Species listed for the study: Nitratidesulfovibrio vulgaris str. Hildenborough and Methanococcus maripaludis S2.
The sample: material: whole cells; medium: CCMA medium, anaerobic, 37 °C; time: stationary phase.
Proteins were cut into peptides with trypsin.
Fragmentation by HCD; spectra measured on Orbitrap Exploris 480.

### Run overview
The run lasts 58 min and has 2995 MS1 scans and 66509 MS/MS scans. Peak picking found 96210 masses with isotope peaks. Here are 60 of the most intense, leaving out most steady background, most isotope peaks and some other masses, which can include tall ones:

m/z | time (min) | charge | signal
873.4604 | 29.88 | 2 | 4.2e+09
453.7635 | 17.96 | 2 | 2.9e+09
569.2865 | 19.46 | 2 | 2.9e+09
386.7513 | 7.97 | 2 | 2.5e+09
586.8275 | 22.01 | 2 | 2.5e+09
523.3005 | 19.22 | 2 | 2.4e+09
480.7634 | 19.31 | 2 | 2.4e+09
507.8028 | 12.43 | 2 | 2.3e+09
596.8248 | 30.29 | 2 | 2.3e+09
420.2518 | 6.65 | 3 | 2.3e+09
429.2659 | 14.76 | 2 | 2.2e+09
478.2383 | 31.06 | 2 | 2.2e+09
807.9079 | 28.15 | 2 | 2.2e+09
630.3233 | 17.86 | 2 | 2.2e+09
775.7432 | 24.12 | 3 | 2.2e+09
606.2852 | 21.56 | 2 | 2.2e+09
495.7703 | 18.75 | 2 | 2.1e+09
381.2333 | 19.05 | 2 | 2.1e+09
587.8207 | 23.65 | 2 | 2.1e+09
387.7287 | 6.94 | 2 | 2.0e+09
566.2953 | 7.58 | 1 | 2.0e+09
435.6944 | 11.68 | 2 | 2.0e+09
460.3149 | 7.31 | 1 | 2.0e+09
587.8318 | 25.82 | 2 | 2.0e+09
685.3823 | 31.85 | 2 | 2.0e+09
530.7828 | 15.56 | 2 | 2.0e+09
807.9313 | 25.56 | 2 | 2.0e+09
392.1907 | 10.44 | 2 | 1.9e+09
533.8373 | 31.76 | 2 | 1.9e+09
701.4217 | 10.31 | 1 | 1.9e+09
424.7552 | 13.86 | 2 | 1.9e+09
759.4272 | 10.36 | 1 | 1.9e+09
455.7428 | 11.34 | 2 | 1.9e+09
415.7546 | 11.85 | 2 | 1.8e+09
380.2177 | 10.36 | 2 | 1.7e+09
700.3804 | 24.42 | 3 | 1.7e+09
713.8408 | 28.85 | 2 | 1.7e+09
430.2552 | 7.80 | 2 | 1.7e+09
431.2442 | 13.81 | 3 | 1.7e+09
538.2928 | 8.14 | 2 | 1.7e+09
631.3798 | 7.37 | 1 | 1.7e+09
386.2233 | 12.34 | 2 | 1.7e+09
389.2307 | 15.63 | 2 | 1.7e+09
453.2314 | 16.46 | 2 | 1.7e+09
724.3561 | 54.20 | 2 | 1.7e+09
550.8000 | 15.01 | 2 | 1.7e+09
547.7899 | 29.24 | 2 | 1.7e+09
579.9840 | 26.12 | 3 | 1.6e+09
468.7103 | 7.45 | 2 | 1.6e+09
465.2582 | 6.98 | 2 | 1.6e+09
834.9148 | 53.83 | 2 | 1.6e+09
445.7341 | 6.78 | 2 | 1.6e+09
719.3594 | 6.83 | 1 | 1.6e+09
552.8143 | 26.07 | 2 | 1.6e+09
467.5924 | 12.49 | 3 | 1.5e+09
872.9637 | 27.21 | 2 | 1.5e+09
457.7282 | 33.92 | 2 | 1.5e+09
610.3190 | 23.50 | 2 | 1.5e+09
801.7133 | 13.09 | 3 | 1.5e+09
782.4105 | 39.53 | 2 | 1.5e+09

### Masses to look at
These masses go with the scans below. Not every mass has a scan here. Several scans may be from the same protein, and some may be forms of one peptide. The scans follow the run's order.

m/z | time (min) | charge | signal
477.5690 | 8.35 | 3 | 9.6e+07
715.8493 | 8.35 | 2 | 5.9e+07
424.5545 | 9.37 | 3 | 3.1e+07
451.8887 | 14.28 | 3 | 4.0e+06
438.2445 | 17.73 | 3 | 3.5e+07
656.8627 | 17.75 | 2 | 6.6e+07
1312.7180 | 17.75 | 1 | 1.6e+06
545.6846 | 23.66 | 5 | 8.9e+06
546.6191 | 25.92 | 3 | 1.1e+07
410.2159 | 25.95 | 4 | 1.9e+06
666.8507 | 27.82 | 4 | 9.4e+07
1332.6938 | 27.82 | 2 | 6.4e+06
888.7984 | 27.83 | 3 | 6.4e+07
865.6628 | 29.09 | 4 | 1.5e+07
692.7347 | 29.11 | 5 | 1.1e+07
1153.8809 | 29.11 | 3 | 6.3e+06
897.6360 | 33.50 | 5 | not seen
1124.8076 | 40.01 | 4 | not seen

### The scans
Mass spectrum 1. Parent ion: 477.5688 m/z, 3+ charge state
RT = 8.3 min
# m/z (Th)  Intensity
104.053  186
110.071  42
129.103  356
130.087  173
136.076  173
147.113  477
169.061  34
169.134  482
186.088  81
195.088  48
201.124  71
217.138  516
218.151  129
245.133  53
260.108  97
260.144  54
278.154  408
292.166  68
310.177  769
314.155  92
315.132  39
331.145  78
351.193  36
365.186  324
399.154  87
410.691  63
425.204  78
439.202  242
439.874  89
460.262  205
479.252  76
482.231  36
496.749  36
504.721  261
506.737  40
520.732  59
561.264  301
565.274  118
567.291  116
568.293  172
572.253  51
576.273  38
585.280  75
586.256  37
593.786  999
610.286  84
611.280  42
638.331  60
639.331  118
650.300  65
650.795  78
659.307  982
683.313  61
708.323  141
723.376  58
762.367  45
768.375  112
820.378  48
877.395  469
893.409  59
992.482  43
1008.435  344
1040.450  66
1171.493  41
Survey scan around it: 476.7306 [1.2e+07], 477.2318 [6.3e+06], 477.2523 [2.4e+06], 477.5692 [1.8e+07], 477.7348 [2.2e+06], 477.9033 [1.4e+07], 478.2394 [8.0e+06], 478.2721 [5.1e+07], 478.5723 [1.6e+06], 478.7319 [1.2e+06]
Assignments:
147.113	y1
310.177	y2
425.204	y3
708.323	y6
992.482	y8
496.749	y8^2
565.274	y9^2
593.786	y10^2
659.307	y11^2
439.874	y11^3
245.133	b2
723.376	b6
561.264	b10^2
129.103	y1-H2O
130.087	y1-NH3
292.166	y2-H2O
650.300	y11-H2O^2
650.795	y11-NH3^2
217.138	a2
195.088	internal-GH
399.154	internal-PGED
479.252	internal-GHRQ
482.231	internal-MGHR
104.053	M immonium
110.071	H immonium
136.076	Y immonium
Interpretation: IMGHRQPGEDYK
ID confidence: 99%
Source protein: Methyl-coenzyme M reductase subunit gamma (mcrG, Q6LWZ6, Methanococcus maripaludis)

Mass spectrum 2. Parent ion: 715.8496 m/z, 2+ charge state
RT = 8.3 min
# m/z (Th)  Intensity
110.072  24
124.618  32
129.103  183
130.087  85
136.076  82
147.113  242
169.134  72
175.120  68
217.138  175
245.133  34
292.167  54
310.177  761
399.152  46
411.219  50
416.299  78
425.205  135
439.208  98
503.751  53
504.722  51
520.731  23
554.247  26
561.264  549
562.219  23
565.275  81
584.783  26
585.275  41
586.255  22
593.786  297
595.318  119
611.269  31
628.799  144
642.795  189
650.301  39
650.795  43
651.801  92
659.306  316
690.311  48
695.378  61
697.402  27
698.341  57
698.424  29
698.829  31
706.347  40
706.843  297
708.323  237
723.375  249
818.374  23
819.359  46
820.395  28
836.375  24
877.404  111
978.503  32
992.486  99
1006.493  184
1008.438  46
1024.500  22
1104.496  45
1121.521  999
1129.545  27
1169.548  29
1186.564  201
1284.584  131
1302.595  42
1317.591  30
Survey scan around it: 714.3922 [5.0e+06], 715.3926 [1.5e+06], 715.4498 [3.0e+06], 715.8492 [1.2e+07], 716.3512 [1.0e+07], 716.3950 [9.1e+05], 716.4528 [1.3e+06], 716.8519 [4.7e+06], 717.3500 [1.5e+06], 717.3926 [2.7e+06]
The same neutral mass as scan 1, at another charge and at about the same time. The peaks in common include scan 1's y1, y2, y3, y6, y8, y9^2, y10^2 and y11^2.
Assignments:
147.113	y1
310.177	y2
425.205	y3
554.247	y4
611.269	y5
708.323	y6
836.375	y7
992.486	y8
1129.545	y9
565.275	y9^2
1186.564	y10
593.786	y10^2
659.306	y11^2
245.133	b2
595.318	b5
723.375	b6
1006.493	b9
503.751	b9^2
1121.521	b10
561.264	b10^2
1284.584	b11
642.795	b11^2
129.103	y1-H2O
130.087	y1-NH3
292.167	y2-H2O
690.311	y6-H2O
818.374	y7-H2O
819.359	y7-NH3
1169.548	y10-NH3
584.783	y10-H2O^2
585.275	y10-NH3^2
650.301	y11-H2O^2
650.795	y11-NH3^2
706.347	b6-NH3
1104.496	b10-NH3
217.138	a2
695.378	a6
978.503	a9
706.843	prec-H2O^2
399.152	internal-PGED
562.219	internal-PGEDY
110.072	H immonium
136.076	Y immonium
Interpretation: IMGHRQPGEDYK
ID confidence: 99%
Source protein: Methyl-coenzyme M reductase subunit gamma (mcrG, Q6LWZ6, Methanococcus maripaludis)

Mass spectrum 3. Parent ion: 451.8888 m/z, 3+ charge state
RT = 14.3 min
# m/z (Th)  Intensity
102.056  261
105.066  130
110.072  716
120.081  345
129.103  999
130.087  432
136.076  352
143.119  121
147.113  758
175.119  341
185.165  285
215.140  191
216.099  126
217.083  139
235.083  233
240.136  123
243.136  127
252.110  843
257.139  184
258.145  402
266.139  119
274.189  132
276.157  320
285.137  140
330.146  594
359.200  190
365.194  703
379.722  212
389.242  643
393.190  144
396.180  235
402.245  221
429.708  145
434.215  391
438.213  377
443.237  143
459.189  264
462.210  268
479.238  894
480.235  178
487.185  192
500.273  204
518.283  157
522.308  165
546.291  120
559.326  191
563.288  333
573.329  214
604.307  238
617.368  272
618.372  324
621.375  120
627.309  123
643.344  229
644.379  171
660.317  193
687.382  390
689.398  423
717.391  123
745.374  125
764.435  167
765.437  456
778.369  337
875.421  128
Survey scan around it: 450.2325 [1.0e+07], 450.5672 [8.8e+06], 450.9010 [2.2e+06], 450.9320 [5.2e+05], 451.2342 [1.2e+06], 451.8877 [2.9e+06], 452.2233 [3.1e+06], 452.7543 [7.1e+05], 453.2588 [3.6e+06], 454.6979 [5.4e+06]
Assignments:
147.113	y1
276.157	y2
389.242	y3
518.283	y4
778.369	y6
875.421	y7
438.213	y7^2
252.110	b2
365.194	b3
479.238	b4
129.103	y1-H2O
130.087	y1-NH3
258.145	y2-H2O
500.273	y4-H2O
235.083	b2-NH3
462.210	b4-NH3
215.140	internal-EL-CO
243.136	internal-EL
487.185	internal-PN(-17.03)YE
102.056	E immonium
110.072	H immonium
136.076	Y immonium
Interpretation: NHLNPN(-17.03)YELEK
ID confidence: 70%
Competing matches: none of these [30%]
Source protein: Methyl-coenzyme M reductase subunit gamma (mcrG, Q6LWZ6, Methanococcus maripaludis), if the peptide is right

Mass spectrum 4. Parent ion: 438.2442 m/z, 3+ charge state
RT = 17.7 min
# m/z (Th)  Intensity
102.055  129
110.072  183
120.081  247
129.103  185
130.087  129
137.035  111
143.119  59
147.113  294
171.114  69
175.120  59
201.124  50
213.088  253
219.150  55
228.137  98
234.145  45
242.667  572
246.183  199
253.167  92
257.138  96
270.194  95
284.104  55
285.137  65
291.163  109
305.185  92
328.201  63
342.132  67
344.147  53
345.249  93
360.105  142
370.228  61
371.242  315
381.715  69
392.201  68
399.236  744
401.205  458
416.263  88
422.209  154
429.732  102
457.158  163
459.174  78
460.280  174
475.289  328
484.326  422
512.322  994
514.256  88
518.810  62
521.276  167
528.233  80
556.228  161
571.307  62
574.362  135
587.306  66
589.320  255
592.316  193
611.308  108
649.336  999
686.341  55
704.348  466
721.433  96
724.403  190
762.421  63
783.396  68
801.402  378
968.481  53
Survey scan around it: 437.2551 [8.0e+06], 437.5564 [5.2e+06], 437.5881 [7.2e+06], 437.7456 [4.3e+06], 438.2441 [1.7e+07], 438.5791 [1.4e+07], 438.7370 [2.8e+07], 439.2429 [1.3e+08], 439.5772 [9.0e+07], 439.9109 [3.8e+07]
Assignments:
147.113	y1
246.183	y2
345.249	y3
460.280	y4
589.320	y5
704.348	y6
801.402	y7
401.205	y7^2
270.194	b2
399.236	b3
512.322	b4
724.403	b6
968.481	b8
129.103	y1-H2O
130.087	y1-NH3
571.307	y5-H2O
686.341	y6-H2O
783.396	y7-H2O
392.201	y7-H2O^2
253.167	b2-NH3
371.242	a3
484.326	a4
213.088	internal-PD
342.132	internal-PDE
344.147	internal-EDV
360.105	internal-DED
457.158	internal-PDED
459.174	internal-DEDV
556.228	internal-PDEDV
102.055	E immonium
Interpretation: LREIPDEDVVK
ID confidence: 99%
Source protein: Methyl-coenzyme M reductase subunit gamma (mcrG, Q6LWZ6, Methanococcus maripaludis)
Probable co-eluting peptide: GGLGAVMGSK [z=2] - b3 228.137, y2 234.145, y4 422.209, y5 521.276, y6 592.316, y7 649.336, y8 762.421

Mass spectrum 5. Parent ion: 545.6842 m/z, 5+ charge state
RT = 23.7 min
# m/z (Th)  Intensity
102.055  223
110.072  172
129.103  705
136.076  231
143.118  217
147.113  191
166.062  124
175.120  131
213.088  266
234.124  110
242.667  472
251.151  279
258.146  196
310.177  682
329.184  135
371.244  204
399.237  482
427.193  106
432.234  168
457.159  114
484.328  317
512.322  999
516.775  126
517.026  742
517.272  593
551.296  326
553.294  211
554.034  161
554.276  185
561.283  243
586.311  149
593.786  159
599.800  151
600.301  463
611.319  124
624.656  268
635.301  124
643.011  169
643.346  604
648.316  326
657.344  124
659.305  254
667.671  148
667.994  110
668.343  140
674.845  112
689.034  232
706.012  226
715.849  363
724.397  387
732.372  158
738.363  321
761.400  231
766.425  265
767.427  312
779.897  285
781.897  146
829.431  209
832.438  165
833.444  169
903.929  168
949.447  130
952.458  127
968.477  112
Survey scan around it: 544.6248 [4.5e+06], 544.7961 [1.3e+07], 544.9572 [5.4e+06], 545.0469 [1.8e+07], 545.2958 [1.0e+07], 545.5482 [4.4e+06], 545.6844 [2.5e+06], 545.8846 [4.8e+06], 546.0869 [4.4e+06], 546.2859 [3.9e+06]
Relative to scan 2, this peptide measures about 1293.70 Da heavier. The peaks in common include that scan's y1, y2, y10^2 and y11^2.
Assignments:
147.113	y1
310.177	y2
593.786	y10^2
659.305	y11^2
715.849	y12^2
779.897	y13^2
829.431	y14^2
553.294	y14^3
586.311	y15^3
624.656	y16^3
667.671	y17^3
706.012	y18^3
738.363	y19^3
399.237	b3
512.322	b4
724.397	b6
968.477	b8
129.103	y1-H2O
761.400	b13-NH3^2
371.244	a3
484.328	a4
457.159	internal-PDED
102.055	E immonium
110.072	H immonium
136.076	Y immonium
Interpretation: LREIPDEDVVKIMGHRQPGEDYK
ID confidence: 99%
Source protein: Methyl-coenzyme M reductase subunit gamma (mcrG, Q6LWZ6, Methanococcus maripaludis)

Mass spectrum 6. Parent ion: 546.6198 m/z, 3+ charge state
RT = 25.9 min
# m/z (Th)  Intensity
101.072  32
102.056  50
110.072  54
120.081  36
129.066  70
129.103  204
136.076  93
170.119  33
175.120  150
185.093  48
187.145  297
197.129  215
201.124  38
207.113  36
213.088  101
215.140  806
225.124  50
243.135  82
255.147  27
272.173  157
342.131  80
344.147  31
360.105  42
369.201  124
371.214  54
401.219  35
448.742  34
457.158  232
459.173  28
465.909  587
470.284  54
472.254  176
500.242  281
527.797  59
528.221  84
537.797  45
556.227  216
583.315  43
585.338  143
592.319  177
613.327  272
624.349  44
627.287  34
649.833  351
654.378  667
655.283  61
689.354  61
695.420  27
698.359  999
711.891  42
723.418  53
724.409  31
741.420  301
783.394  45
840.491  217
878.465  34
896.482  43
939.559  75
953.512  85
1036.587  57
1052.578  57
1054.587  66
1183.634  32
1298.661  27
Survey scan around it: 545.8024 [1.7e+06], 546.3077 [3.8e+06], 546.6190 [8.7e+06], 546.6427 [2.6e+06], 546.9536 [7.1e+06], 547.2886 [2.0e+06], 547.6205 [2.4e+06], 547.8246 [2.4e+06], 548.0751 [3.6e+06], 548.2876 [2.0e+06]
Assignments:
175.120	y1
369.201	y3
500.242	y4
613.327	y5
741.420	y6
371.214	y6^2
840.491	y7
939.559	y8
470.284	y8^2
1054.587	y9
527.797	y9^2
1183.634	y10
592.319	y10^2
1298.661	y11
649.833	y11^2
698.359	y12^2
465.909	y12^3
243.135	b2
583.315	y10-H2O^2
689.354	y12-H2O^2
225.124	b2-H2O
102.056	a1
215.140	a2
185.093	internal-PD-CO
213.088	internal-PD
342.131	internal-PDE
344.147	internal-EDV
360.105	internal-DED
457.158	internal-PDED
459.173	internal-DEDV
556.227	internal-PDEDV
110.072	H immonium
Interpretation: EIPDEDVVKIMGHR
ID confidence: 99%
Source protein: Methyl-coenzyme M reductase subunit gamma (mcrG, Q6LWZ6, Methanococcus maripaludis)

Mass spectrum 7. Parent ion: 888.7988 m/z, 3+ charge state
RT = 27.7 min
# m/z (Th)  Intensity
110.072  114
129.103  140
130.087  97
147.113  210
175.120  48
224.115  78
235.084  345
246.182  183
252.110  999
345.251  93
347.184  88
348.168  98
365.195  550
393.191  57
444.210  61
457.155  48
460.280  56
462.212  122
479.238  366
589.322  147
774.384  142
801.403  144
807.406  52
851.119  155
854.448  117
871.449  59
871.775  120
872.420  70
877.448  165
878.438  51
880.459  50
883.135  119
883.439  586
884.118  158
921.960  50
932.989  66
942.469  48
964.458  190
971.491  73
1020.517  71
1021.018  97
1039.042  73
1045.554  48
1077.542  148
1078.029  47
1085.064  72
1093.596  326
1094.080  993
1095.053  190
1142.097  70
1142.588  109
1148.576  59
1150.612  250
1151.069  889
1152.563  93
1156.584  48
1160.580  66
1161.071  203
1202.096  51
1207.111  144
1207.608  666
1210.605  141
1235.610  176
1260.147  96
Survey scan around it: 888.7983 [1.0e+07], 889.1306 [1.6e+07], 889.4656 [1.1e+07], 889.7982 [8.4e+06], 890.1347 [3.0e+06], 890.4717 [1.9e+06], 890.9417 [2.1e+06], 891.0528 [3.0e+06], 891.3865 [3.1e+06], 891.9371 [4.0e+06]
Relative to scan 4, this peptide measures about 1351.66 Da heavier. Shared peaks include that scan's y1, y2, y3, y4, y5 and y7.
Assignments:
147.113	y1
246.182	y2
345.251	y3
460.280	y4
589.322	y5
801.403	y7
252.110	b2
365.195	b3
479.238	b4
1160.580	b19^2
129.103	y1-H2O
130.087	y1-NH3
1085.064	y18-NH3^2
235.084	b2-NH3
347.184	b3-H2O
348.168	b3-NH3
462.212	b4-NH3
224.115	a2
457.155	internal-PDED
110.072	H immonium
Interpretation: NHLNPNYELEKLREIPDEDVVK
ID confidence: 90%
Source protein: Methyl-coenzyme M reductase subunit gamma (mcrG, Q6LWZ6, Methanococcus maripaludis)

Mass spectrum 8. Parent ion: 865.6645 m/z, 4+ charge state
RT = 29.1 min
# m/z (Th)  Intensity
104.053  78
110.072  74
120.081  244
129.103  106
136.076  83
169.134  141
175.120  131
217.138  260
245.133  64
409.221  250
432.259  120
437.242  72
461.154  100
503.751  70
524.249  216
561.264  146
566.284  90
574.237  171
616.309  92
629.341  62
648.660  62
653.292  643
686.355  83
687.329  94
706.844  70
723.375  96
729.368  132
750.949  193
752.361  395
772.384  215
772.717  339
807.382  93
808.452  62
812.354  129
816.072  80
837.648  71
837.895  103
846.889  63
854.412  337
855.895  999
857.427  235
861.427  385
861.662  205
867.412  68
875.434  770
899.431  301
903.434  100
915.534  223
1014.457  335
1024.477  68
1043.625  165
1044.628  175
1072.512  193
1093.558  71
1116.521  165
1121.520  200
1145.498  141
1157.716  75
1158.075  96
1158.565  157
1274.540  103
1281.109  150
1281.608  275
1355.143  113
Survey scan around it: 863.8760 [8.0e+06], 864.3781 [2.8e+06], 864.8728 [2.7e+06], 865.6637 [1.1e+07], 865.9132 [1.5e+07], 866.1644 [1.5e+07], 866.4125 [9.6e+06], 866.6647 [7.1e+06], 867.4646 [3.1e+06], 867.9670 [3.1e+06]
Compared with scan 2, this peptide measures about 2028.94 Da heavier. Shared peaks include that scan's b2, b6, b9^2, b10 and b10^2.
Assignments:
175.120	y1
409.221	y3
524.249	y4
653.292	y5
752.361	y6
899.431	y7
1014.457	y8
1145.498	y9
1274.540	y10
855.895	y14^2
1024.477	y17^2
1072.512	y27^3
245.133	b2
723.375	b6
503.751	b9^2
1121.520	b10
561.264	b10^2
706.844	b12^2
875.434	b15^2
616.309	b16^3
648.660	b17^3
686.355	b18^3
1093.558	b19^2
729.368	b19^3
1158.075	b20^2
772.384	b20^3
1281.109	b22^2
854.412	b22^3
903.434	b23^3
846.889	y14-H2O^2
217.138	a2
437.242	internal-PPLE
566.284	internal-PPLEE
104.053	M immonium
110.072	H immonium
120.081	F immonium
136.076	Y immonium
772.717	b20^3 13C
1281.608	b22^2 13C
Interpretation: IMGHRQPGEDYKTVHPPLEEMDFVEDYAR
ID confidence: 99%
Source protein: Methyl-coenzyme M reductase subunit gamma (mcrG, Q6LWZ6, Methanococcus maripaludis)

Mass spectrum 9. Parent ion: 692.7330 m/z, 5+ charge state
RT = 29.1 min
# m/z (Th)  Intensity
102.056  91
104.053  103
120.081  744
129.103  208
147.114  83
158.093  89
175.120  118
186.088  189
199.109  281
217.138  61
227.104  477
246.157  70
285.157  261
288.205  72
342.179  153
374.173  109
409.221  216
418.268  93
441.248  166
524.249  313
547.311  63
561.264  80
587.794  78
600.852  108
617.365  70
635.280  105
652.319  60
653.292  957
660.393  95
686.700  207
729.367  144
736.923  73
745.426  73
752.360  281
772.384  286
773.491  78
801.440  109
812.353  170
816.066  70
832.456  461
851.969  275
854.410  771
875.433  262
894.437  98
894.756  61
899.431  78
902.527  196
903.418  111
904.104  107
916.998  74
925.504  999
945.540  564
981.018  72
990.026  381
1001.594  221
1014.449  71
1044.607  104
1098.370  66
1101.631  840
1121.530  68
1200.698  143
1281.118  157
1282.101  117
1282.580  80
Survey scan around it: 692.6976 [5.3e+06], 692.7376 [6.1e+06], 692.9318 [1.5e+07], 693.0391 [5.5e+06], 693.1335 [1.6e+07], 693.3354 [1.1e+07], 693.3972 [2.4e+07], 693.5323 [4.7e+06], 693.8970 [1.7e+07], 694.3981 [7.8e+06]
Same neutral mass as scan 8, in a different charge state and at about the same time. Recurring here: scan 8's b22^3, y1, y3, y4, y5, y6, y7 and y8.
Assignments:
175.120	y1
246.157	y2
409.221	y3
524.249	y4
653.292	y5
752.360	y6
899.431	y7
1014.449	y8
199.109	b5^3
1121.530	b10
561.264	b10^2
875.433	b15^2
729.367	b19^3
772.384	b20^3
816.066	b21^3
854.410	b22^3
158.093	y1-NH3
635.280	y5-H2O
217.138	a2
102.056	E immonium
104.053	M immonium
120.081	F immonium
Interpretation: IMGHRQPGEDYKTVHPPLEEMDFVEDYAR
ID confidence: 90%
Source protein: Methyl-coenzyme M reductase subunit gamma (mcrG, Q6LWZ6, Methanococcus maripaludis)
Probable co-eluting peptide: NAVGVISQTDILR [z=2] - b2 186.088, b3 285.157, y2 288.205, b4 342.179, b5 441.248, y5 617.365, y6 745.426, y7 832.456, y8 945.540, y9 1044.607, y10 1101.631, y11 1200.698

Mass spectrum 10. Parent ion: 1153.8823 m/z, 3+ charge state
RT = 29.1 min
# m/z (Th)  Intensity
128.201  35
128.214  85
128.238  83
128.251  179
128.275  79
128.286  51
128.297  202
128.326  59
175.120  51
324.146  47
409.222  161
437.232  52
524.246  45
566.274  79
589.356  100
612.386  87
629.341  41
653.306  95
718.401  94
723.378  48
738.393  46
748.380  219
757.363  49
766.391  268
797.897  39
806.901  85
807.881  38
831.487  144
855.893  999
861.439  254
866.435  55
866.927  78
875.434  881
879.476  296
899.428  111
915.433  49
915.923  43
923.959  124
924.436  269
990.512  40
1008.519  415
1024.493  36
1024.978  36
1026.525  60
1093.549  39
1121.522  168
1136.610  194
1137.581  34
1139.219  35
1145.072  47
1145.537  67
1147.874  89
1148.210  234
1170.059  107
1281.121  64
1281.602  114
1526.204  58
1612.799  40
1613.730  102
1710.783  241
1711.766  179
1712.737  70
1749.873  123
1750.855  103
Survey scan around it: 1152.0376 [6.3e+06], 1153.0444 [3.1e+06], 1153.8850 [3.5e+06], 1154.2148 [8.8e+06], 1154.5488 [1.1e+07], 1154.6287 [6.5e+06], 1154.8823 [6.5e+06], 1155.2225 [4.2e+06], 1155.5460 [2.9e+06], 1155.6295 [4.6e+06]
The same neutral mass as scan 9, in a different charge state and at about the same time. The peaks in common include that scan's b10, b15^2, y1, y3, y4 and y7.
Assignments:
175.120	y1
409.222	y3
524.246	y4
899.428	y7
1613.730	y13
1710.783	y14
855.893	y14^2
924.436	y15^2
1024.493	y17^2
1170.059	y19^2
723.378	b6
1121.522	b10
757.363	b13^2
1612.799	b14
806.901	b14^2
1749.873	b15
875.434	b15^2
923.959	b16^2
1093.549	b19^2
1281.121	b22^2
1526.204	b26^2
915.923	y15-NH3^2
797.897	b14-H2O^2
866.435	b15-H2O^2
866.927	b15-NH3^2
915.433	b16-NH3^2
1147.874	prec-H2O^3
1148.210	prec-NH3^3
Interpretation: IMGHRQPGEDYKTVHPPLEEMDFVEDYAR
ID confidence: 90%
Source protein: Methyl-coenzyme M reductase subunit gamma (mcrG, Q6LWZ6, Methanococcus maripaludis)

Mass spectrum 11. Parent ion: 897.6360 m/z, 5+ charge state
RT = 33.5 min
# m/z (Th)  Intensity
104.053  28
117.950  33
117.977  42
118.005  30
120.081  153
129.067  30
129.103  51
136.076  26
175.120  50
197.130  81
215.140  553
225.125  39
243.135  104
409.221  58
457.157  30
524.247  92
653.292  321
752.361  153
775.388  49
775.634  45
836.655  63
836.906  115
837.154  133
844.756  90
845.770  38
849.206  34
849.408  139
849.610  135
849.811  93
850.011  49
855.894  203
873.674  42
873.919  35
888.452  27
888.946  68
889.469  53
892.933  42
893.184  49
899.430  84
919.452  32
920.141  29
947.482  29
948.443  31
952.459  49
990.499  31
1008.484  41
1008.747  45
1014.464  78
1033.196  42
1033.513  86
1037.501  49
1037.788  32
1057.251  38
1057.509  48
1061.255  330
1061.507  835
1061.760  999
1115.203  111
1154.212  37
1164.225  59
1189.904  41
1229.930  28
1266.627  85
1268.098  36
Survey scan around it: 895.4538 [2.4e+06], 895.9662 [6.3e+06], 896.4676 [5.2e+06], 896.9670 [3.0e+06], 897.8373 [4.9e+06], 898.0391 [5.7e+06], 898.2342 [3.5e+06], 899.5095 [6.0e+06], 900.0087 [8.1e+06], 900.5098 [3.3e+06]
Compared with scan 8, this peptide measures about 1024.51 Da heavier. Recurring here: scan 8's y1, y3, y4, y5, y6, y7, y8 and y14^2.
Assignments:
175.120	y1
409.221	y3
524.247	y4
653.292	y5
752.361	y6
899.430	y7
1014.464	y8
855.894	y14^2
849.206	y36^5
243.135	b2
225.125	b2-H2O
1008.484	b9-NH3
215.140	a2
457.157	internal-PDED
104.053	M immonium
120.081	F immonium
136.076	Y immonium
849.408	y36^5 13C
849.610	y36^5 13C2
849.811	y36^5 13C3
Interpretation: EIPDEDVVKIMGHRQPGEDYKTVHPPLEEMDFVEDYAR
ID confidence: 60%
Competing matches: none of these [40%]
Source protein: Methyl-coenzyme M reductase subunit gamma (mcrG, Q6LWZ6, Methanococcus maripaludis), if the peptide is right

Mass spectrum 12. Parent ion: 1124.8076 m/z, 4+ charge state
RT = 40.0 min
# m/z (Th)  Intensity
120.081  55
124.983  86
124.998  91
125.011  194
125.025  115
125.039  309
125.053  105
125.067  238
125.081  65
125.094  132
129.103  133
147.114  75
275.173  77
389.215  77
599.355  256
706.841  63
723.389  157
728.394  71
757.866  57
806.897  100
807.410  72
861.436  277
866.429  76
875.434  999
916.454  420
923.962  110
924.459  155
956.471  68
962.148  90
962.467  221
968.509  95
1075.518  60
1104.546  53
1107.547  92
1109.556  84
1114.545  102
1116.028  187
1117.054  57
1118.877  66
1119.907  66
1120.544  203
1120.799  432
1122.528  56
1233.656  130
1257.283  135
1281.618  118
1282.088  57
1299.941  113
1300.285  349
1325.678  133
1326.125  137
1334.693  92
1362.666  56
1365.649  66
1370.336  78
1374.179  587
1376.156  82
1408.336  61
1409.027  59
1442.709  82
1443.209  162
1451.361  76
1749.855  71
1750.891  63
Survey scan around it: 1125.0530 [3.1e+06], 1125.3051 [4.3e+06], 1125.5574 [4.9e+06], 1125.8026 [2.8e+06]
Compared with scan 8, this peptide measures about 1036.57 Da heavier. The peaks in common include scan 8's b12^2 and b15^2. Shifted by that mass, divided by the ion's charge: that scan's y14^2 to 1374.179 (y24^2 here).
Assignments:
147.114	y1
275.173	y3
389.215	y4
599.355	y6
728.394	y7
723.389	y13^2
968.509	y17^2
1374.179	y24^2
916.454	y24^3
1442.709	y25^2
962.148	y25^3
706.841	b12^2
806.897	b14^2
1749.855	b15
875.434	b15^2
923.962	b16^2
1299.941	b33^3
129.103	y1-H2O
1365.649	y24-NH3^2
866.429	b15-H2O^2
1120.544	prec-NH3^4
120.081	F immonium
924.459	b16^2 13C
1120.799	prec-NH3^4 13C
1300.285	b33^3 13C
1443.209	y25^2 13C
Interpretation: IMGHRQPGEDYKTVHPPLEEMDFVEDYARDLVEPLNGAK
ID confidence: 90%
Source protein: Methyl-coenzyme M reductase subunit gamma (mcrG, Q6LWZ6, Methanococcus maripaludis)

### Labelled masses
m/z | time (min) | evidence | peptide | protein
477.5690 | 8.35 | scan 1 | IMGHRQPGEDYK | mcrG
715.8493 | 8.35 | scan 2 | IMGHRQPGEDYK | mcrG
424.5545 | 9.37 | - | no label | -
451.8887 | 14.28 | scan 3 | NHLNPN(-17.03)YELEK (uncertain) | mcrG, if the peptide is right
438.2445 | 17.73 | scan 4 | LREIPDEDVVK | mcrG
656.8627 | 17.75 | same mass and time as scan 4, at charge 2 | LREIPDEDVVK | mcrG
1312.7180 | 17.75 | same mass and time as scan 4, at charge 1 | LREIPDEDVVK | mcrG
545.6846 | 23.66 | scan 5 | LREIPDEDVVKIMGHRQPGEDYK | mcrG
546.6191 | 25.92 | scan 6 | EIPDEDVVKIMGHR | mcrG
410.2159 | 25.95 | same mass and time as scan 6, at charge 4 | EIPDEDVVKIMGHR | mcrG
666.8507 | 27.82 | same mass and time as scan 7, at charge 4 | NHLNPNYELEKLREIPDEDVVK | mcrG
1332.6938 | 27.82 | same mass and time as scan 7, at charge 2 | NHLNPNYELEKLREIPDEDVVK | mcrG
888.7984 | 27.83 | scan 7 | NHLNPNYELEKLREIPDEDVVK | mcrG
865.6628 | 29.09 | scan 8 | IMGHRQPGEDYKTVHPPLEEMDFVEDYAR | mcrG
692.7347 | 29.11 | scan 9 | IMGHRQPGEDYKTVHPPLEEMDFVEDYAR | mcrG
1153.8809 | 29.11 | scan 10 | IMGHRQPGEDYKTVHPPLEEMDFVEDYAR | mcrG
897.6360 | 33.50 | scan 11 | EIPDEDVVKIMGHRQPGEDYKTVHPPLEEMDFVEDYAR (uncertain) | mcrG, if the peptide is right
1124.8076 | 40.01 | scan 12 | IMGHRQPGEDYKTVHPPLEEMDFVEDYARDLVEPLNGAK | mcrG

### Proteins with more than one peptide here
- Scans 1, 2, 4, 5, 6, 7, 8, 9, 10 and 12: 7 peptides of Methyl-coenzyme M reductase subunit gamma (mcrG, Q6LWZ6, Methanococcus maripaludis). These scans cover residues 20-80 of its 260 residues. Scans 3 and 11 may belong here too.